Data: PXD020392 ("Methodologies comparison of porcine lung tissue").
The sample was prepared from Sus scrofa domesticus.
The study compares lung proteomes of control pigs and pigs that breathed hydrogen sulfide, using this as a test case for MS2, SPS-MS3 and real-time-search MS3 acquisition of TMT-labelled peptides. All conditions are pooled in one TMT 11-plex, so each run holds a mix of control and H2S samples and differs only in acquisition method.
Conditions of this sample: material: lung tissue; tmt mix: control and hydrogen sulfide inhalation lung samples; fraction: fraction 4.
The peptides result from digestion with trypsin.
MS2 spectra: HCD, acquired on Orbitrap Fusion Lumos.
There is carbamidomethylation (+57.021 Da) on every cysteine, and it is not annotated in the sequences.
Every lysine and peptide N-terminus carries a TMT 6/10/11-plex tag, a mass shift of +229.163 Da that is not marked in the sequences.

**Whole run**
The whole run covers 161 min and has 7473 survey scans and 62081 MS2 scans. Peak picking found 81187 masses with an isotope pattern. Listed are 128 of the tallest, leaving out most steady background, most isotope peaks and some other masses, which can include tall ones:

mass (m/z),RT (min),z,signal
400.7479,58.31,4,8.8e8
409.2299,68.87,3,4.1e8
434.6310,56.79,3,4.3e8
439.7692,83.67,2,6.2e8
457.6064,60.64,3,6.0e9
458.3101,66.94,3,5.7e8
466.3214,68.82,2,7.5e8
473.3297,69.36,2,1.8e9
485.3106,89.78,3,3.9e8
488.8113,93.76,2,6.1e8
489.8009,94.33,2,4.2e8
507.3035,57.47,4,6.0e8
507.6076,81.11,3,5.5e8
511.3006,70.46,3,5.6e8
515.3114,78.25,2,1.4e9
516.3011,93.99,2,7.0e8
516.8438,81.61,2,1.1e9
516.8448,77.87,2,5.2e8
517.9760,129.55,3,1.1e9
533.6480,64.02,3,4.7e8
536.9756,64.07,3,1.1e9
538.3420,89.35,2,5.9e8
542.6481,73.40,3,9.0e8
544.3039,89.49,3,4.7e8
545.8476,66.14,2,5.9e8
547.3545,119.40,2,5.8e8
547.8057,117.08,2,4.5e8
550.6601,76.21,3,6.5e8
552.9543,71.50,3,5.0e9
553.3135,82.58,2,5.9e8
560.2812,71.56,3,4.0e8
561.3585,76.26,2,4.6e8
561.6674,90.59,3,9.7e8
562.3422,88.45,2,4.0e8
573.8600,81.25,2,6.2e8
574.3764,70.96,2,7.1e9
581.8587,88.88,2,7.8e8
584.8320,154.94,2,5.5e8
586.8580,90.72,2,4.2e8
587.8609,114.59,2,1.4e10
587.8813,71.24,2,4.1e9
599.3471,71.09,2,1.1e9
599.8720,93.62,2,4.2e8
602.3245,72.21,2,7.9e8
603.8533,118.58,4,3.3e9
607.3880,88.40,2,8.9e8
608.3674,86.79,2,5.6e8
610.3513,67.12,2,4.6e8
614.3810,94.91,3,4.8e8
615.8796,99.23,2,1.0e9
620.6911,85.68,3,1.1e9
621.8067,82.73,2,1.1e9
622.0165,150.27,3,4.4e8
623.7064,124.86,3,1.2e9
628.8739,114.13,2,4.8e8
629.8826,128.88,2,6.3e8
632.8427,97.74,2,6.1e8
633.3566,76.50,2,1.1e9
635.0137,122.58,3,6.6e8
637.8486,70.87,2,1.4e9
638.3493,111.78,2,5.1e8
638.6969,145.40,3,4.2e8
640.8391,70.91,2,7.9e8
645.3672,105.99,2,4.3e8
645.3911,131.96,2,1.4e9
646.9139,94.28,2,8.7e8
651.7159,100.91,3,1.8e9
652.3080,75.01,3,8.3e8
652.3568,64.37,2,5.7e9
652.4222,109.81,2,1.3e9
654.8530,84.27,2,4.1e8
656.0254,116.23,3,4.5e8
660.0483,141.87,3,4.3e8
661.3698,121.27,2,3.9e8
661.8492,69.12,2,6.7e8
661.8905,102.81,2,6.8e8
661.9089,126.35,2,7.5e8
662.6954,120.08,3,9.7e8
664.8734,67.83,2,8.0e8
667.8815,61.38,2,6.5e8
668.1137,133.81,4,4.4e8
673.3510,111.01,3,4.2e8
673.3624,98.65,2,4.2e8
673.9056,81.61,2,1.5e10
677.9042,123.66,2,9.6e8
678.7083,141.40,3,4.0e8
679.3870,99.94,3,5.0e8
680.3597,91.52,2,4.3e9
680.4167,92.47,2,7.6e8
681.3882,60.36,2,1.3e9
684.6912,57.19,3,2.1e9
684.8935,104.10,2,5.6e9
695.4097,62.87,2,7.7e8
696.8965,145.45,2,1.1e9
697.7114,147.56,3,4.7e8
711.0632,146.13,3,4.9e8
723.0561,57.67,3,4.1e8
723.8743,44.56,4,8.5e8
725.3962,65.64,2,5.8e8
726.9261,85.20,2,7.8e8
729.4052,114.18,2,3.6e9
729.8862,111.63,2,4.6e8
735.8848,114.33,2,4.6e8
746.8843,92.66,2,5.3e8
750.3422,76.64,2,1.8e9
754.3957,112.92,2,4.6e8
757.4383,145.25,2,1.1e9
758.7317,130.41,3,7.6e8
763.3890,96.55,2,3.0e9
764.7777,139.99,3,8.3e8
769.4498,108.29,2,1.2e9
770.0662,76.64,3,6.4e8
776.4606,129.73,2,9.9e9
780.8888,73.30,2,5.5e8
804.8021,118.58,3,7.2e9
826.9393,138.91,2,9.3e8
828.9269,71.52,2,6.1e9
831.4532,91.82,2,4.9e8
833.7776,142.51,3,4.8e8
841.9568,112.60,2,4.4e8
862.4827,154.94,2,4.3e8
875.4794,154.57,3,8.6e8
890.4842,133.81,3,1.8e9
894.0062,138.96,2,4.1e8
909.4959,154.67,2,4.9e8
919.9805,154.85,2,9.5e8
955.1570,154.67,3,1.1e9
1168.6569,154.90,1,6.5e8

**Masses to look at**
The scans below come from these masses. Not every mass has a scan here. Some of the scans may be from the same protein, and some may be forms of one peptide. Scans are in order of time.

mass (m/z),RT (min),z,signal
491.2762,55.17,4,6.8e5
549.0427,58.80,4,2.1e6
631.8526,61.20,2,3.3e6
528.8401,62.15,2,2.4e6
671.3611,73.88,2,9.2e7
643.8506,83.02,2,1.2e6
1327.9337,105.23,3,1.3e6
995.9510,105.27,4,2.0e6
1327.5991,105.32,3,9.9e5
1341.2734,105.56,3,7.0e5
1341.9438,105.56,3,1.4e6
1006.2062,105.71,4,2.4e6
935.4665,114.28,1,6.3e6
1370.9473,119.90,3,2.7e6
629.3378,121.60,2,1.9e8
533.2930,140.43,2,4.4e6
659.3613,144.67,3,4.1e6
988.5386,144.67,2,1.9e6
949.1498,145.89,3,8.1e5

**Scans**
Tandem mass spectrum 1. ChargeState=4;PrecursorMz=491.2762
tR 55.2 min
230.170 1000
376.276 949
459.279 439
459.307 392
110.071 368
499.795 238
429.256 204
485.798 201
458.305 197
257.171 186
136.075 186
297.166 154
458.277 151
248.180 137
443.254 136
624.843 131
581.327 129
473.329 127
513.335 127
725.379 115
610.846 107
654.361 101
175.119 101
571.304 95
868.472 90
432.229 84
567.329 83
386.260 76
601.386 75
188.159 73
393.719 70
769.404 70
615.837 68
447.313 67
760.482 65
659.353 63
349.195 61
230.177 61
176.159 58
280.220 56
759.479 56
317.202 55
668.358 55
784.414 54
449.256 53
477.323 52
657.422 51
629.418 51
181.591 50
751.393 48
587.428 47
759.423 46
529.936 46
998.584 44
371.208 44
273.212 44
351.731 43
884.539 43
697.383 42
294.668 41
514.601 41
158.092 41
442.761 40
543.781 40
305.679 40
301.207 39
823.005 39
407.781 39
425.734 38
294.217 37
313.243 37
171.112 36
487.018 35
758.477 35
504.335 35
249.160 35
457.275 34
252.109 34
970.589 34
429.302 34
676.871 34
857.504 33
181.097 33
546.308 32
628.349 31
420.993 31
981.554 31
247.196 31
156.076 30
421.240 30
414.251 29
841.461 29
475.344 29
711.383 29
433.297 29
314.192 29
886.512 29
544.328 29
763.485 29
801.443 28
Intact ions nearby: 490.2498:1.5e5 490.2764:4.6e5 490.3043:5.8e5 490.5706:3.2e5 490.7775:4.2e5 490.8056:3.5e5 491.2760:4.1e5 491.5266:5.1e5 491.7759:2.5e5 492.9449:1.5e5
Best match: SDRPTVIYSSNHK
Estimated probability: 0.99
Interpreted peaks: 376.276 = y1, 513.335 = y2, 257.171 = y2²⁺, 314.192 = y3²⁺, 801.443 = y5, 317.202 = b1, 432.229 = b2, 294.668 = b3²⁺, 393.719 = b5²⁺, 443.254 = b6²⁺, 998.584 = b7, 499.795 = b7²⁺, 581.327 = b8²⁺, 624.843 = b9²⁺, 668.358 = b10²⁺, 725.379 = b11²⁺, 305.679 = y3-NH3²⁺, 697.383 = y4-NH3, 349.195 = y4-NH3²⁺, 784.414 = y5-NH3, 571.304 = b3-NH3, 769.404 = b5-NH3, 868.472 = b6-NH3, 981.554 = b7-NH3, 615.837 = b9-H2O²⁺, 659.353 = b10-H2O²⁺, 970.589 = a7, 487.018 = precursor-NH3⁴⁺, 110.071 = imm. H, 136.075 = imm. Y, 230.170 = whole tag

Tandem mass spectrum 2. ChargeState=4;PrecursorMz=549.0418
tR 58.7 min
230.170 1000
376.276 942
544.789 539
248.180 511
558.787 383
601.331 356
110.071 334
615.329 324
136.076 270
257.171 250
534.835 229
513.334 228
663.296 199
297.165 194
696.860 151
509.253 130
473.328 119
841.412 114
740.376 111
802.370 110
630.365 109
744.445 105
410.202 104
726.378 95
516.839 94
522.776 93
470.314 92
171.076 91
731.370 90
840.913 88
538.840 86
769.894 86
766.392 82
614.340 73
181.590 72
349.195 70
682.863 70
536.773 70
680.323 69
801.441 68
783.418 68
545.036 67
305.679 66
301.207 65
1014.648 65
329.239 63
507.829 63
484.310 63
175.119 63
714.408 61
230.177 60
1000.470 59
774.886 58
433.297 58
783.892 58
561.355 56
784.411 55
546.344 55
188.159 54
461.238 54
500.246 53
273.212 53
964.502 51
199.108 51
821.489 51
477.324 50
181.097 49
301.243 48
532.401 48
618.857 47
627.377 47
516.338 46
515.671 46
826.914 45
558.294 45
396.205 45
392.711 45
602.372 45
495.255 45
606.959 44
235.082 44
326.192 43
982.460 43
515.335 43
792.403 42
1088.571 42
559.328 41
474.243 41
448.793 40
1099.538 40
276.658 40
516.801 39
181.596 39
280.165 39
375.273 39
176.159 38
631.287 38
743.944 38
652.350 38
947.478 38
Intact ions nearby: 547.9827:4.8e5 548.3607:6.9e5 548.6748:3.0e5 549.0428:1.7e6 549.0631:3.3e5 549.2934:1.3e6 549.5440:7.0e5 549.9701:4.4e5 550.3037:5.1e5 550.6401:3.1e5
Compared with scan 1, this peptide measures about 231.06 Da heavier. Recurring here: that scan's y1, y2, y2²⁺ and y5. Moved by the same mass, divided by the ion's charge: scan 1's b2 to 663.296 (b4 here), b3²⁺ to 410.202 (b5²⁺ here), b5²⁺ to 509.253 (b7²⁺ here), b6²⁺ to 558.787 (b8²⁺ here), b7²⁺ to 615.329 (b9²⁺ here).
Best match: ACSDRPTVIYSSNHK
Estimated probability: 0.99
Interpreted peaks: 376.276 = y1, 513.334 = y2, 257.171 = y2²⁺, 627.377 = y3, 714.408 = y4, 801.441 = y5, 964.502 = y6, 301.207 = b1, 461.238 = b2, 663.296 = b4, 410.202 = b5²⁺, 509.253 = b7²⁺, 558.787 = b8²⁺, 615.329 = b9²⁺, 696.860 = b10²⁺, 740.376 = b11²⁺, 783.892 = b12²⁺, 840.913 = b13²⁺, 305.679 = y3-NH3²⁺, 349.195 = y4-NH3²⁺, 784.411 = y5-NH3, 392.711 = y5-NH3²⁺, 947.478 = y6-NH3, 474.243 = y6-NH3²⁺, 802.370 = b5-NH3, 1000.470 = b7-NH3, 500.246 = b7-H2O²⁺, 1099.538 = b8-NH3, 731.370 = b11-H2O²⁺, 774.886 = b12-H2O²⁺, 273.212 = a1, 544.789 = precursor-NH3⁴⁺, 181.097 = int PT-H2O, 199.108 = int PT, 110.071 = imm. H, 136.076 = imm. Y, 230.170 = whole tag, 545.036 = precursor-NH3⁴⁺ iso1, 841.412 = b13²⁺ iso1

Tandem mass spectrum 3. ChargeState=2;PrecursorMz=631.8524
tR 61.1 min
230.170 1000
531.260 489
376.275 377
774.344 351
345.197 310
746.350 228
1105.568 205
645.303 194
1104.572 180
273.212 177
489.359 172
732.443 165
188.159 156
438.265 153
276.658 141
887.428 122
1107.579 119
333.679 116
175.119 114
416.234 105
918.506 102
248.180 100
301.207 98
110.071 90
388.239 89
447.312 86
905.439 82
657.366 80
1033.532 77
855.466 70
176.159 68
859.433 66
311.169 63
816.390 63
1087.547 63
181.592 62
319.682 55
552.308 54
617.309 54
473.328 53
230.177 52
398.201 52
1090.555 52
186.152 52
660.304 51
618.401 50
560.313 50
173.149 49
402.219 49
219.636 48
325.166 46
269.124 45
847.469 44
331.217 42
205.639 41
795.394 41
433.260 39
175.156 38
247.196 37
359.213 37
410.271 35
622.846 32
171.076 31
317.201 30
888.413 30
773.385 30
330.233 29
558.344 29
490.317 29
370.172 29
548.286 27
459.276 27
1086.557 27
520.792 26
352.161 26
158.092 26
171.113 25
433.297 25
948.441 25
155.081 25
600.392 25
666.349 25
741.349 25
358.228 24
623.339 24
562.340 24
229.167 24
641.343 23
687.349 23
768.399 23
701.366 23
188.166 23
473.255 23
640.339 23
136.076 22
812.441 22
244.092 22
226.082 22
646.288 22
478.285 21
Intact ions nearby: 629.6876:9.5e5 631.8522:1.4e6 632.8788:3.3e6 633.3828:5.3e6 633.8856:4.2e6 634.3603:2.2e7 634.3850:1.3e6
Best match: DADNELK
Estimated probability: 0.99
Interpreted peaks: 376.275 = y1, 489.359 = y2, 618.401 = y3, 732.443 = y4, 847.469 = y5, 918.506 = y6, 345.197 = b1, 416.234 = b2, 531.260 = b3, 645.303 = b4, 774.344 = b5, 887.428 = b6, 600.392 = y3-H2O, 317.201 = a1, 388.239 = a2, 617.309 = a4, 746.350 = a5, 859.433 = a6, 622.846 = precursor-H2O²⁺, 623.339 = precursor-NH3²⁺, 230.170 = whole tag
Probable second peptide in the scan: AHNNELEPTPGNTLR, 3+, precursor 631.33. Ions: 175.119 = y1, 438.265 = b2, 552.308 = b3, 560.313 = y5, 657.366 = y6, 666.349 = b4, 795.394 = b5, 855.466 = y8

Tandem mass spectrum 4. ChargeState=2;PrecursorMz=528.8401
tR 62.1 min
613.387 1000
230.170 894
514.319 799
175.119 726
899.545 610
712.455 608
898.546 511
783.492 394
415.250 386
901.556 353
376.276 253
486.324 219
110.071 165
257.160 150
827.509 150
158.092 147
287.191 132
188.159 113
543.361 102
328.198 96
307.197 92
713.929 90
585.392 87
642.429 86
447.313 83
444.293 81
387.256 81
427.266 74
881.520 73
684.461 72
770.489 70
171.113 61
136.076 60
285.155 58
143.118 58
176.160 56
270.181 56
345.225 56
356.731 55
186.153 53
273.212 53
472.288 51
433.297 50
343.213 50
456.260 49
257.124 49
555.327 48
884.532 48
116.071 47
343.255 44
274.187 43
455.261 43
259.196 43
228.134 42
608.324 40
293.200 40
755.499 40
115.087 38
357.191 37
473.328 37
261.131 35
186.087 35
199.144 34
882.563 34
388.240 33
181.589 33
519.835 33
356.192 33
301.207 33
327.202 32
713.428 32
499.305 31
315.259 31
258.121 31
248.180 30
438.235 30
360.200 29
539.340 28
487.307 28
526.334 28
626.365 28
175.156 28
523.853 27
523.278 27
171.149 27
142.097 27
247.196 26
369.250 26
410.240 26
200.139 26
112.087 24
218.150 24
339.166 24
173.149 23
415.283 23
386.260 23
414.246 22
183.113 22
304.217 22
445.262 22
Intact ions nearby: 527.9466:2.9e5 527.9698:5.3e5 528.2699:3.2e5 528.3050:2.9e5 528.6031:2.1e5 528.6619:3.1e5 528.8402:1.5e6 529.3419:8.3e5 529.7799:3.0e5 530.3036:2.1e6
Best match: GQVVVAVR
Estimated probability: 0.99
Interpreted peaks: 175.119 = y1, 274.187 = y2, 345.225 = y3, 444.293 = y4, 543.361 = y5, 642.429 = y6, 770.489 = y7, 287.191 = b1, 415.250 = b2, 514.319 = b3, 613.387 = b4, 712.455 = b5, 783.492 = b6, 882.563 = b7, 158.092 = y1-NH3, 257.160 = y2-NH3, 328.198 = y3-NH3, 427.266 = y4-NH3, 526.334 = y5-NH3, 259.196 = a1, 387.256 = a2, 486.324 = a3, 585.392 = a4, 684.461 = a5, 755.499 = a6, 519.835 = precursor-H2O²⁺, 143.118 = int VA-CO, 171.113 = int VA, 171.149 = int VV-CO, 199.144 = int VV, 200.139 = int QV-CO, 228.134 = int QV, 270.181 = int VVA, 327.202 = int QVV, 369.250 = int VVVA, 112.087 = imm. R-NH3, 230.170 = whole tag

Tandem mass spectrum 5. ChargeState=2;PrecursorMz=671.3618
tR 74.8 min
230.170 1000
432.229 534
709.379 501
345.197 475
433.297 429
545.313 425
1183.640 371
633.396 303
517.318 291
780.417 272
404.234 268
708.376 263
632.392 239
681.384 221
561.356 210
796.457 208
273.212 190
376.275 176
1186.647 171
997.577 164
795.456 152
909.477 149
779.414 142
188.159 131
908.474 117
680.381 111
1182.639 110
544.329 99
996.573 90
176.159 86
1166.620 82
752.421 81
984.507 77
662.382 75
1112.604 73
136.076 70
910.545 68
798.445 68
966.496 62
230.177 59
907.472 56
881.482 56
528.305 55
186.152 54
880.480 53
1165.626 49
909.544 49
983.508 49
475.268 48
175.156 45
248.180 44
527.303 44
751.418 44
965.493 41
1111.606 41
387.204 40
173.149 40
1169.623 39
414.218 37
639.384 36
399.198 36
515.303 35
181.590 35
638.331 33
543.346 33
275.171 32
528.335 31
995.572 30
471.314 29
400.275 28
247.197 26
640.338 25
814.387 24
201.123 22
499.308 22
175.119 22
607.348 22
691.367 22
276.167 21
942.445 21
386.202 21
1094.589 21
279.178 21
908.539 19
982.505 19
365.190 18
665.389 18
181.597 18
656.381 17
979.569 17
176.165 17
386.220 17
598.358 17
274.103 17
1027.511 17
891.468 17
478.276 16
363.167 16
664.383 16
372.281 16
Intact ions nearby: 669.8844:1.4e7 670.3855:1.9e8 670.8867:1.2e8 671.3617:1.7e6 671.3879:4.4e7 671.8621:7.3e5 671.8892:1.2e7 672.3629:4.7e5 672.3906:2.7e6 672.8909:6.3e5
Best match: no reliable match
Several fragments fit a peptide of similar m/z: DSLYAQGK, 2+, precursor 670.39. Ions: 376.275 = y1, 432.229 = b2, 433.297 = y2, 545.313 = b3, 561.356 = y3, 632.392 = y4, 708.376 = b4, 779.414 = b5, 795.456 = y5, 907.472 = b6, 908.539 = y6, 995.572 = y7

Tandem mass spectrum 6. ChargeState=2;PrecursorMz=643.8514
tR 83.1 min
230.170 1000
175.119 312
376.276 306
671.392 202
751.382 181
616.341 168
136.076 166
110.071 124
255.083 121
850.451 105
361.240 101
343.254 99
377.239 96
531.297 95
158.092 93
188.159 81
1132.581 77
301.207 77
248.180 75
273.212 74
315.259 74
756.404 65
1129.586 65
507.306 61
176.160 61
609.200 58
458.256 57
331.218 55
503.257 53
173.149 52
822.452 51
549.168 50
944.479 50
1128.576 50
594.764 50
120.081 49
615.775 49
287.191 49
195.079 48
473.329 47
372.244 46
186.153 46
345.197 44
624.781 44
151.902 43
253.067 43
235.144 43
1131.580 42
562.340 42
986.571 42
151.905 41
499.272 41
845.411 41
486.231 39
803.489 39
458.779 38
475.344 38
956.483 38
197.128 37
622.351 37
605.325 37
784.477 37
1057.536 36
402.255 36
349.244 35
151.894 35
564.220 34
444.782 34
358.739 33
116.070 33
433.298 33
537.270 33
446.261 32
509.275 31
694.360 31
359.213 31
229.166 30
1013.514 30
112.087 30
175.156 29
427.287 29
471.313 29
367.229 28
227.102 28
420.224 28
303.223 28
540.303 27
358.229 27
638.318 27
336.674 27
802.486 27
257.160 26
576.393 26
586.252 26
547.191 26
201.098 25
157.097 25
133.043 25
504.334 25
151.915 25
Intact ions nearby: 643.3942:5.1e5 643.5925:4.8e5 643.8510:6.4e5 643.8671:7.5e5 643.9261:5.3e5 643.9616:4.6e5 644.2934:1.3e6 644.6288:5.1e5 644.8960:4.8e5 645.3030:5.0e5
Best match: TAEYGVYVR
Estimated probability: 0.99
Interpreted peaks: 175.119 = y1, 756.404 = y6, 956.483 = y8, 331.218 = b1, 402.255 = b2, 531.297 = b3, 694.360 = b4, 751.382 = b5, 850.451 = b6, 1013.514 = b7, 158.092 = y1-NH3, 257.160 = y2-NH3, 420.224 = y3-NH3, 303.223 = a1, 822.452 = a6, 112.087 = imm. R-NH3, 136.076 = imm. Y, 230.170 = whole tag

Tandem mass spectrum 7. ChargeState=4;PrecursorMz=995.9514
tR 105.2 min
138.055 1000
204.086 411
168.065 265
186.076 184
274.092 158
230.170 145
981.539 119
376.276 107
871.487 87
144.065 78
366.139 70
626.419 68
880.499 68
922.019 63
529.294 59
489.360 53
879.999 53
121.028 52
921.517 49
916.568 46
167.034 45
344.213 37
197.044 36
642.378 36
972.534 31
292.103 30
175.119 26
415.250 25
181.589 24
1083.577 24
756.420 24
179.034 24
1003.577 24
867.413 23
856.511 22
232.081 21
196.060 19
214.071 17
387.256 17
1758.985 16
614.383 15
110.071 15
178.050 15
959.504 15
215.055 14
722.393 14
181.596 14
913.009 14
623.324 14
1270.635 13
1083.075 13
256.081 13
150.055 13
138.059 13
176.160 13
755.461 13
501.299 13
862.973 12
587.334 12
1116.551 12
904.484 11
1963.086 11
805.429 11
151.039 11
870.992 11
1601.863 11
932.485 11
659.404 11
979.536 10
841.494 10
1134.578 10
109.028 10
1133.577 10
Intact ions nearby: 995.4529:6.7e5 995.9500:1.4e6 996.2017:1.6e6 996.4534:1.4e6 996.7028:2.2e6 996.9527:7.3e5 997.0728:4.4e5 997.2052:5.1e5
Best match: NANLNFTEHLK carrying about 2222 Da of N-glycan of unsettled composition
Estimated probability: 0.90
Interpreted peaks: 376.276 = y1, 489.360 = y2, 626.419 = y3, 755.461 = y4, 856.511 = y5, 1003.577 = y6, 344.213 = b1, 415.250 = b2, 529.294 = b3, 642.378 = b4, 756.420 = b5, 1133.577 = b8, 1270.635 = b9, 1116.551 = b8-NH3, 387.256 = a2, 501.299 = a3, 614.383 = a4, 138.055 = HexNAc fragment, 144.065 = HexNAc fragment, 168.065 = HexNAc-2H2O, 186.076 = HexNAc-H2O, 204.086 = HexNAc, 274.092 = NeuAc-H2O, 292.103 = NeuAc, 366.139 = HexHexNAc, 722.393 = Y2³⁺, 879.999 = Y0²⁺, 981.539 = Y1²⁺, 1083.075 = Y2²⁺, 1758.985 = Y0, 110.071 = imm. H, 230.170 = whole tag, 880.499 = Y0²⁺ iso1, 1083.577 = Y2²⁺ iso1, 1134.578 = b8 iso1

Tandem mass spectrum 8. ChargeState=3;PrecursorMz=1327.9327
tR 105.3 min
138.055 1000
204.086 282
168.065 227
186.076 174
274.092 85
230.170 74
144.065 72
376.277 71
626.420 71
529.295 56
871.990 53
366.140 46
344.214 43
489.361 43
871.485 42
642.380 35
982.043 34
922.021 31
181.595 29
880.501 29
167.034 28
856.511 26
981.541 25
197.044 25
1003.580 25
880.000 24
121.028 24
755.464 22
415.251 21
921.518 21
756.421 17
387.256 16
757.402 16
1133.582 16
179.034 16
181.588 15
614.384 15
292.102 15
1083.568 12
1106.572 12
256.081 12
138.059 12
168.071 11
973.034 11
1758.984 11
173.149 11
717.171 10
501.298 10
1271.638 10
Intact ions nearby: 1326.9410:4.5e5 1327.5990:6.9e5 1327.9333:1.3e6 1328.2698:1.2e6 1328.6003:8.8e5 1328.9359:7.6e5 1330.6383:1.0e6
Best match: NANLNFTEHLK plus an N-glycan near 2223 Da; its composition is open
Estimated probability: 0.90
Interpreted peaks: 376.277 = y1, 489.361 = y2, 626.420 = y3, 755.464 = y4, 856.511 = y5, 1003.580 = y6, 344.214 = b1, 415.251 = b2, 529.295 = b3, 642.380 = b4, 756.421 = b5, 1133.582 = b8, 387.256 = a2, 501.298 = a3, 614.384 = a4, 138.055 = HexNAc fragment, 144.065 = HexNAc fragment, 168.065 = HexNAc-2H2O, 186.076 = HexNAc-H2O, 204.086 = HexNAc, 366.140 = HexHexNAc, 880.000 = Y0²⁺, 981.541 = Y1²⁺, 1758.984 = Y0, 230.170 = whole tag, 880.501 = Y0²⁺ iso1, 982.043 = Y1²⁺ iso1

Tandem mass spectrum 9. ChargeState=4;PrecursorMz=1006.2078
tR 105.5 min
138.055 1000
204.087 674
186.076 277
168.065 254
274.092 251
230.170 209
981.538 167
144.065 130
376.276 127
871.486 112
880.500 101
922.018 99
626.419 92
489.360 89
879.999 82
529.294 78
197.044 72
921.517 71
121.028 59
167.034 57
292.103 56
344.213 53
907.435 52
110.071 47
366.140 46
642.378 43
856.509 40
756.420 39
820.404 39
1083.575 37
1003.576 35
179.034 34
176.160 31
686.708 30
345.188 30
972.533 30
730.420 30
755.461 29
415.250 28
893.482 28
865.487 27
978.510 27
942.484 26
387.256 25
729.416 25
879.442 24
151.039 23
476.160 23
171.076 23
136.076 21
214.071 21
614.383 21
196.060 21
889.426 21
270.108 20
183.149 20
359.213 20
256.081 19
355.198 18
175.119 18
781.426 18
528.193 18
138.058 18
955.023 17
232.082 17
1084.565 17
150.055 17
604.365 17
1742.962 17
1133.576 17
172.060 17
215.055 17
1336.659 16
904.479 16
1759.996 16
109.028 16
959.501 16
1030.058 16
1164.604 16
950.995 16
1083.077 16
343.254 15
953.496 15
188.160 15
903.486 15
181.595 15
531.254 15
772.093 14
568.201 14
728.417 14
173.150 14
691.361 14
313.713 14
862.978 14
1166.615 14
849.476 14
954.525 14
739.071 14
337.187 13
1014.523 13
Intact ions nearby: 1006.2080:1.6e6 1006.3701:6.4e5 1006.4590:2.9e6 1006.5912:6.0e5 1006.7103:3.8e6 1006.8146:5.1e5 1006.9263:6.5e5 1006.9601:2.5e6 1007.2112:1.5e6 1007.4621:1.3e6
Best match: NANLNFTEHLK carrying about 2263 Da of N-glycan of unsettled composition
Estimated probability: 0.90
Interpreted peaks: 376.276 = y1, 489.360 = y2, 626.419 = y3, 313.713 = y3²⁺, 755.461 = y4, 856.509 = y5, 1003.576 = y6, 344.213 = b1, 415.250 = b2, 529.294 = b3, 642.378 = b4, 756.420 = b5, 903.486 = b6, 1133.576 = b8, 387.256 = a2, 614.383 = a4, 138.055 = HexNAc fragment, 144.065 = HexNAc fragment, 168.065 = HexNAc-2H2O, 186.076 = HexNAc-H2O, 204.087 = HexNAc, 274.092 = NeuAc-H2O, 292.103 = NeuAc, 366.140 = HexHexNAc, 528.193 = Hex2HexNAc, 879.999 = Y0²⁺, 981.538 = Y1²⁺, 1083.077 = Y2²⁺, 110.071 = imm. H, 230.170 = whole tag, 880.500 = Y0²⁺ iso1, 1083.575 = Y2²⁺ iso1

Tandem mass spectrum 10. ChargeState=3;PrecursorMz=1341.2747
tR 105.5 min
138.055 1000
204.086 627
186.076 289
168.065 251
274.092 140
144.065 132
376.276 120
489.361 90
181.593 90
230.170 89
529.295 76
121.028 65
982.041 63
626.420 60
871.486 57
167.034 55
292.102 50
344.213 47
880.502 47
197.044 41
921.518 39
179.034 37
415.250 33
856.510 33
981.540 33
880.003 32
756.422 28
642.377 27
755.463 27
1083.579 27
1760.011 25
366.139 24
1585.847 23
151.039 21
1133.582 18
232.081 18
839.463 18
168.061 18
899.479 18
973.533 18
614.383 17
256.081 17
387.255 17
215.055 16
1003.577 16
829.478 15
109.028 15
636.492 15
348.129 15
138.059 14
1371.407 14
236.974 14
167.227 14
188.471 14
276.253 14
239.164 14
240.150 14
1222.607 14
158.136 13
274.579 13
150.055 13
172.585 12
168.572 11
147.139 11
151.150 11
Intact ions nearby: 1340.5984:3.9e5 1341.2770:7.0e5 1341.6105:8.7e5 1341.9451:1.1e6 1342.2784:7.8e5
Best match: NANLNFTEHLK, glycosylated (about 2263 Da of glycan, composition uncertain)
Estimated probability: 0.90
Interpreted peaks: 376.276 = y1, 489.361 = y2, 626.420 = y3, 755.463 = y4, 856.510 = y5, 1003.577 = y6, 344.213 = b1, 415.250 = b2, 529.295 = b3, 642.377 = b4, 756.422 = b5, 1133.582 = b8, 387.255 = a2, 614.383 = a4, 138.055 = HexNAc fragment, 144.065 = HexNAc fragment, 168.065 = HexNAc-2H2O, 186.076 = HexNAc-H2O, 204.086 = HexNAc, 274.092 = NeuAc-H2O, 292.102 = NeuAc, 366.139 = HexHexNAc, 880.003 = Y0²⁺, 981.540 = Y1²⁺, 230.170 = whole tag, 880.502 = Y0²⁺ iso1, 982.041 = Y1²⁺ iso1

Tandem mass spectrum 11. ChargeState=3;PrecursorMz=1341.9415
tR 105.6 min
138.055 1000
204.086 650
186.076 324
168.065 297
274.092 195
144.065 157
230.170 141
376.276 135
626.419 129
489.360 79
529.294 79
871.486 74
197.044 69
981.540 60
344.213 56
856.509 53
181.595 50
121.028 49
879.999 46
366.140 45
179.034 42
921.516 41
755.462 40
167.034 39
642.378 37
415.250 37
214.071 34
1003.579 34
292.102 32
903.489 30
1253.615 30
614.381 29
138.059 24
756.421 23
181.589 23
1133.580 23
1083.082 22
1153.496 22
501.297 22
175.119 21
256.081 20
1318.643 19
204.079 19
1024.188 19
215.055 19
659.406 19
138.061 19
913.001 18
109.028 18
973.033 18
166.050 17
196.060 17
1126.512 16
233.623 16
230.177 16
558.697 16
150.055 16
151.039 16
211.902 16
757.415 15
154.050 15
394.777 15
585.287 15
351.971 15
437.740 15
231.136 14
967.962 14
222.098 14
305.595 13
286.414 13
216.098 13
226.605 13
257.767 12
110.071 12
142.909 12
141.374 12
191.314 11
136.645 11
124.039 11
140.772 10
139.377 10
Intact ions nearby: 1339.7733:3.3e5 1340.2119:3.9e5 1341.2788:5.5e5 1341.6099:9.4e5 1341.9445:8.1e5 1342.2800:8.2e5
Best match: NANLNFTEHLK with an N-glycan of about 2264 Da, composition not settled, taking the precursor as the M+1 isotope peak
Estimated probability: 0.90
Interpreted peaks: 376.276 = y1, 489.360 = y2, 626.419 = y3, 755.462 = y4, 856.509 = y5, 1003.579 = y6, 344.213 = b1, 415.250 = b2, 529.294 = b3, 642.378 = b4, 756.421 = b5, 903.489 = b6, 1133.580 = b8, 1253.615 = b9-NH3, 501.297 = a3, 614.381 = a4, 138.055 = HexNAc fragment, 144.065 = HexNAc fragment, 168.065 = HexNAc-2H2O, 186.076 = HexNAc-H2O, 204.086 = HexNAc, 366.140 = HexHexNAc, 879.999 = Y0²⁺, 981.540 = Y1²⁺, 1083.082 = Y2²⁺, 110.071 = imm. H, 230.170 = whole tag

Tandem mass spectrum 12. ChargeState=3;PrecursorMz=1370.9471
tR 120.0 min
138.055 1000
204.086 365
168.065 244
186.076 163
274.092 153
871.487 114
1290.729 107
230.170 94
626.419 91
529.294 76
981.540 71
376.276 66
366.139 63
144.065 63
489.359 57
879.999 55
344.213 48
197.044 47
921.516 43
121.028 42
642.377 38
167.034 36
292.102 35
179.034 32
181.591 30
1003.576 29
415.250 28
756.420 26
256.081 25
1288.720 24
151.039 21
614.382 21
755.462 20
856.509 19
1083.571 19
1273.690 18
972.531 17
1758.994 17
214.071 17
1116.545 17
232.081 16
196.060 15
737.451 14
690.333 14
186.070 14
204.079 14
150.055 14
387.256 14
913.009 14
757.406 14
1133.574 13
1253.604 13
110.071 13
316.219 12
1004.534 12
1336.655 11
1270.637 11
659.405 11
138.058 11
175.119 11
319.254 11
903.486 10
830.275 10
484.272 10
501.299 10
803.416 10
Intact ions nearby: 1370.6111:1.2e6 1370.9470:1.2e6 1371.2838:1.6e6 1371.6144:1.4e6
Best match: NANLNFTEHLK with an N-glycan of about 2352 Da, composition not settled
Estimated probability: 0.90
Interpreted peaks: 376.276 = y1, 489.359 = y2, 626.419 = y3, 755.462 = y4, 856.509 = y5, 1003.576 = y6, 344.213 = b1, 415.250 = b2, 529.294 = b3, 642.377 = b4, 756.420 = b5, 903.486 = b6, 1004.534 = b7, 1133.574 = b8, 1270.637 = b9, 737.451 = y4-H2O, 1116.545 = b8-NH3, 1253.604 = b9-NH3, 316.219 = a1, 387.256 = a2, 501.299 = a3, 614.382 = a4, 138.055 = HexNAc fragment, 144.065 = HexNAc fragment, 168.065 = HexNAc-2H2O, 186.076 = HexNAc-H2O, 204.086 = HexNAc, 274.092 = NeuAc-H2O, 292.102 = NeuAc, 366.139 = HexHexNAc, 879.999 = Y0²⁺, 981.540 = Y1²⁺, 1758.994 = Y0, 110.071 = imm. H, 230.170 = whole tag

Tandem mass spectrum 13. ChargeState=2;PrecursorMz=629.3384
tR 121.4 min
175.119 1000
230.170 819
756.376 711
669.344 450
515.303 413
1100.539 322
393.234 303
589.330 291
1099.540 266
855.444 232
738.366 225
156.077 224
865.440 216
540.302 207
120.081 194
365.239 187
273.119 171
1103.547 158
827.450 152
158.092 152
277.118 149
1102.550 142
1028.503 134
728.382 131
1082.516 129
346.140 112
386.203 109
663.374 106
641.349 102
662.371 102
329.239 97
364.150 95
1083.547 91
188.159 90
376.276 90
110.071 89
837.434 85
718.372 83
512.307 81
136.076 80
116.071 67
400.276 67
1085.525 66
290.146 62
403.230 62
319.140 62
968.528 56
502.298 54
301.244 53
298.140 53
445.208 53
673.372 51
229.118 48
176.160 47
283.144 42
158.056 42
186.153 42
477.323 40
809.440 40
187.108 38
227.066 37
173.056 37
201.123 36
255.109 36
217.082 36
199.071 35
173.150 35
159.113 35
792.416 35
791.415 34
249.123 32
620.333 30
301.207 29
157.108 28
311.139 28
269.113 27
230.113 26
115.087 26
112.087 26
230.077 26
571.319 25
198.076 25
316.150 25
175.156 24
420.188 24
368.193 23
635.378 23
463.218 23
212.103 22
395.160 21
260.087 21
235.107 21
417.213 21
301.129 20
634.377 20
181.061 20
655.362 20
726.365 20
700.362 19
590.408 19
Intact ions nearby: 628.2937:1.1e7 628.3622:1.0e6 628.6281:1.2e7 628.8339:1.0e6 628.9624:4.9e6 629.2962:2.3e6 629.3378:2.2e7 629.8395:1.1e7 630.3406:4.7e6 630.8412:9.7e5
Best match: YFESVLDR
Estimated probability: 0.99
Interpreted peaks: 175.119 = y1, 290.146 = y2, 403.230 = y3, 502.298 = y4, 589.330 = y5, 718.372 = y6, 865.440 = y7, 393.234 = b1, 540.302 = b2, 669.344 = b3, 756.376 = b4, 855.444 = b5, 968.528 = b6, 1083.547 = b7, 157.108 = y1-H2O, 158.092 = y1-NH3, 273.119 = y2-NH3, 386.203 = y3-NH3, 571.319 = y5-H2O, 700.362 = y6-H2O, 738.366 = b4-H2O, 837.434 = b5-H2O, 365.239 = a1, 512.307 = a2, 641.349 = a3, 728.382 = a4, 827.450 = a5, 620.333 = precursor-H2O²⁺, 159.113 = int SV-CO, 187.108 = int SV, 199.071 = int ES-H2O, 201.123 = int LD-CO, 217.082 = int ES, 229.118 = int LD, 249.123 = int FE-CO, 277.118 = int FE, 298.140 = int ESV-H2O, 316.150 = int ESV, 346.140 = int FES-H2O, 364.150 = int FES, 463.218 = int FESV, 112.087 = imm. R-NH3, 120.081 = imm. F, 136.076 = imm. Y, 230.170 = whole tag

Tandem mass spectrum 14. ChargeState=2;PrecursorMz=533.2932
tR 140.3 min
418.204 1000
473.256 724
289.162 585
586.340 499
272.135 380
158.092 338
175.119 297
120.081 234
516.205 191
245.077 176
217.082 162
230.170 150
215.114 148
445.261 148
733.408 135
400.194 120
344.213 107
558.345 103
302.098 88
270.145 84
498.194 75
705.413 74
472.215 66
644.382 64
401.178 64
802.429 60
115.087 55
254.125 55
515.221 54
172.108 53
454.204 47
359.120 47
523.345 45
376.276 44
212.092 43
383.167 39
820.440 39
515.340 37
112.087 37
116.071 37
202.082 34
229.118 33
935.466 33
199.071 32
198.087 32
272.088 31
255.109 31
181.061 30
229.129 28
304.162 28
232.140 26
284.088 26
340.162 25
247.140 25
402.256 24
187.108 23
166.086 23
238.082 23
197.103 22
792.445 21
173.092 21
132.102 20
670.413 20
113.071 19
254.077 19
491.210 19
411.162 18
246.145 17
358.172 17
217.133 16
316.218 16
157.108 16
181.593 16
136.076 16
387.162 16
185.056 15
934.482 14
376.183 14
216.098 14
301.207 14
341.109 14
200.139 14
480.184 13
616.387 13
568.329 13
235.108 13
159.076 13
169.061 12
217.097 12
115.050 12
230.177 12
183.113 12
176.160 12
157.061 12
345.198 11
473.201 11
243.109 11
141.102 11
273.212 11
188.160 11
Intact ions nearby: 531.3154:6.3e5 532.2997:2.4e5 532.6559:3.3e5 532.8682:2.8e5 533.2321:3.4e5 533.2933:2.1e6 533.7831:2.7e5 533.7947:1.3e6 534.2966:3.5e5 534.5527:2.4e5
Best match: NELFSNL
Estimated probability: 0.98
Interpreted peaks: 132.102 = y1, 246.145 = y2, 344.213 = b1, 473.256 = b2, 586.340 = b3, 733.408 = b4, 820.440 = b5, 934.482 = b6, 229.118 = y2-NH3, 568.329 = b3-H2O, 802.429 = b5-H2O, 316.218 = a1, 445.261 = a2, 558.345 = a3, 705.413 = a4, 792.445 = a5, 120.081 = imm. F, 230.170 = whole tag

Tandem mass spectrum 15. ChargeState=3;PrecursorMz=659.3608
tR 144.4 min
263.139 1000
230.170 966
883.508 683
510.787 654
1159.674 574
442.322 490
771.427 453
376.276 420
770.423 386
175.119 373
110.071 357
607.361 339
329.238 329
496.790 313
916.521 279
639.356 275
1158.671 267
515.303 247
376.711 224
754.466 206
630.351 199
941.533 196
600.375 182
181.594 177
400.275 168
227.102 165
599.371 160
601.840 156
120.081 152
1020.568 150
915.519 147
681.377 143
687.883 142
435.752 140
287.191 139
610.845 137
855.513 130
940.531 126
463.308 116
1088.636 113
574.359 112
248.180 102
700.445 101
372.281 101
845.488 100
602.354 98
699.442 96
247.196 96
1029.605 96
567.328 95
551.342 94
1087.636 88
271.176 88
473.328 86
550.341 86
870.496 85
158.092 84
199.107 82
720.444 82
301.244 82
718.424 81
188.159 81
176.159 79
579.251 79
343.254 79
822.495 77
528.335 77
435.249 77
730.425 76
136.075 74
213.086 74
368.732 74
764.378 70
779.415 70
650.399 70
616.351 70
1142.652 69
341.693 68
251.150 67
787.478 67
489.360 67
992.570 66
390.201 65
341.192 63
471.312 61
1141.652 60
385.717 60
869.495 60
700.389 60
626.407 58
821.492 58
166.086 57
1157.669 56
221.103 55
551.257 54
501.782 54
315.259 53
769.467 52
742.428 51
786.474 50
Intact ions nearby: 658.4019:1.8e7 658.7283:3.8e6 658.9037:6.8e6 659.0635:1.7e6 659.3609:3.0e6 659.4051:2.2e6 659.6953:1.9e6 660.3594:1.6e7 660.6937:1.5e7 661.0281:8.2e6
Best match: VIPSQEHLSGPLPEPF
Estimated probability: 0.99
Interpreted peaks: 166.086 = y1, 263.139 = y2, 329.238 = b1, 442.322 = b2, 626.407 = b4, 754.466 = b5, 883.508 = b6, 1020.568 = b7, 510.787 = b7²⁺, 567.328 = b8²⁺, 610.845 = b9²⁺, 639.356 = b10²⁺, 687.883 = b11²⁺, 501.782 = b7-H2O²⁺, 601.840 = b9-H2O²⁺, 630.351 = b10-H2O²⁺, 301.244 = a1, 855.513 = a6, 992.570 = a7, 579.251 = int PSQEH, 110.071 = imm. H, 120.081 = imm. F, 230.170 = whole tag

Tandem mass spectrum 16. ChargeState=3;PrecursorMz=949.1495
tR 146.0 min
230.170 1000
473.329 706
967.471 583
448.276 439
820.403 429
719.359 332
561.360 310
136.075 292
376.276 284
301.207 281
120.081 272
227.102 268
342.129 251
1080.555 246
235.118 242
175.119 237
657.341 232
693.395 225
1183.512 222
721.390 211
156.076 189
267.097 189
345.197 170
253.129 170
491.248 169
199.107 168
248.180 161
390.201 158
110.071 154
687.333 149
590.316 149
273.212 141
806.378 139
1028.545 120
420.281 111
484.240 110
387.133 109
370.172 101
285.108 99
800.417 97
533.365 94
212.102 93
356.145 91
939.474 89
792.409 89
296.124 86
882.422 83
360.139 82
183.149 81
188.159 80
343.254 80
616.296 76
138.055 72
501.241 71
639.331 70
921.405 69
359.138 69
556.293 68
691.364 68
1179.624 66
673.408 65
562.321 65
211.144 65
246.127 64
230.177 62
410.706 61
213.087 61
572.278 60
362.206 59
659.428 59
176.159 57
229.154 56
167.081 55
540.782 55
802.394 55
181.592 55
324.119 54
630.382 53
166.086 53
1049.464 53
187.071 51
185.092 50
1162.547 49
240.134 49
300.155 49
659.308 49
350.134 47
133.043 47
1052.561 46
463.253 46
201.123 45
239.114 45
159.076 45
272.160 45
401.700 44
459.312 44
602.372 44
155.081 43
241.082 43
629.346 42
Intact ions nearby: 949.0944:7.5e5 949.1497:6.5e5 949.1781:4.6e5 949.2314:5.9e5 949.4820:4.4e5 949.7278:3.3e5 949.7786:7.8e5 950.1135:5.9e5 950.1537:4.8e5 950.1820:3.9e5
Best match: DPNTYFIVGTAM[+15.9949]VYPEEAEPK
Estimated probability: 0.99
Interpreted peaks: 376.276 = y1, 473.329 = y2, 602.372 = y3, 673.408 = y4, 1028.545 = y7, 719.359 = y10²⁺, 345.197 = b1, 556.293 = b3, 657.341 = b4, 820.403 = b5, 967.471 = b6, 1080.555 = b7, 1179.624 = b8, 639.331 = b4-H2O, 802.394 = b5-H2O, 629.346 = a4, 792.409 = a5, 939.474 = a6, 1052.561 = a7, 356.145 = int PEE, 120.081 = imm. F, 136.075 = imm. Y, 230.170 = whole tag

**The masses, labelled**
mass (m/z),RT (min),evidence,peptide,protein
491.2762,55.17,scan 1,SDRPTVIYSSNHK,DNA damage-binding protein 1 (A0A8D0TXF6)
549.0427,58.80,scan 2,ACSDRPTVIYSSNHK,DNA damage-binding protein 1 (A0A8D0TXF6)
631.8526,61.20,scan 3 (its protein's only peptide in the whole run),DADNELK,CNNM4 (rests on one peptide)
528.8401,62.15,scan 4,GQVVVAVR,DPT
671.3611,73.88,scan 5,unassigned,-
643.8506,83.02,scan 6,TAEYGVYVR,HP
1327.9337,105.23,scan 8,NANLNFTEHLK carrying about 2223 Da of N-glycan of unsettled composition,HP
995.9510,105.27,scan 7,NANLNFTEHLK plus an N-glycan near 2222 Da; its composition is open,HP
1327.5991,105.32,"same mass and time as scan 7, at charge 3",NANLNFTEHLK plus an N-glycan near 2222 Da; its composition is open,HP
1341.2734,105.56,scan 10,NANLNFTEHLK carrying about 2263 Da of N-glycan of unsettled composition,HP
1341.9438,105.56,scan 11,"NANLNFTEHLK with an N-glycan of about 2264 Da, composition not settled, taking the precursor as the M+1 isotope peak",HP
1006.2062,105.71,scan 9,"NANLNFTEHLK, glycosylated (about 2263 Da of glycan, composition uncertain)",HP
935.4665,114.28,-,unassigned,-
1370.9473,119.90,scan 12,"NANLNFTEHLK, glycosylated (about 2352 Da of glycan, composition uncertain)",HP
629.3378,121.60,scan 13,YFESVLDR,DPT
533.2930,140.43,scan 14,NELFSNL,Na(+)/H(+) exchange regulatory cofactor NHE-RF1 (A0A480M1R3)
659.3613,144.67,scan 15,VIPSQEHLSGPLPEPF,Na(+)/H(+) exchange regulatory cofactor NHE-RF1 (A0A480M1R3)
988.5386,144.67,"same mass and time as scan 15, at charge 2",VIPSQEHLSGPLPEPF,Na(+)/H(+) exchange regulatory cofactor NHE-RF1 (A0A480M1R3)
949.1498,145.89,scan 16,DPNTYFIVGTAM[+15.9949]VYPEEAEPK,DNA damage-binding protein 1 (A0A8D0TXF6)

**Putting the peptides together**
- Scans 1, 2 and 16: 3 peptides of DNA damage-binding protein 1 (A0A8D0TXF6). These scans cover residues 804-818 and 977-997 of its 1293 residues.
- Scans 4 and 13: 2 peptides of Dermatopontin (DPT, P45846). These scans cover residues 35-42 and 101-108 of its 183 residues.
- Scans 6, 7, 8, 9, 10, 11 and 12: 2 peptides of Haptoglobin (HP, Q8SPS7). These scans cover residues 228-238 and 324-332 of its 347 residues.
- Scans 14 and 15: 2 peptides of Na(+)/H(+) exchange regulatory cofactor NHE-RF1 (A0A480M1R3). These scans cover residues 321-336 and 419-425 of its 425 residues.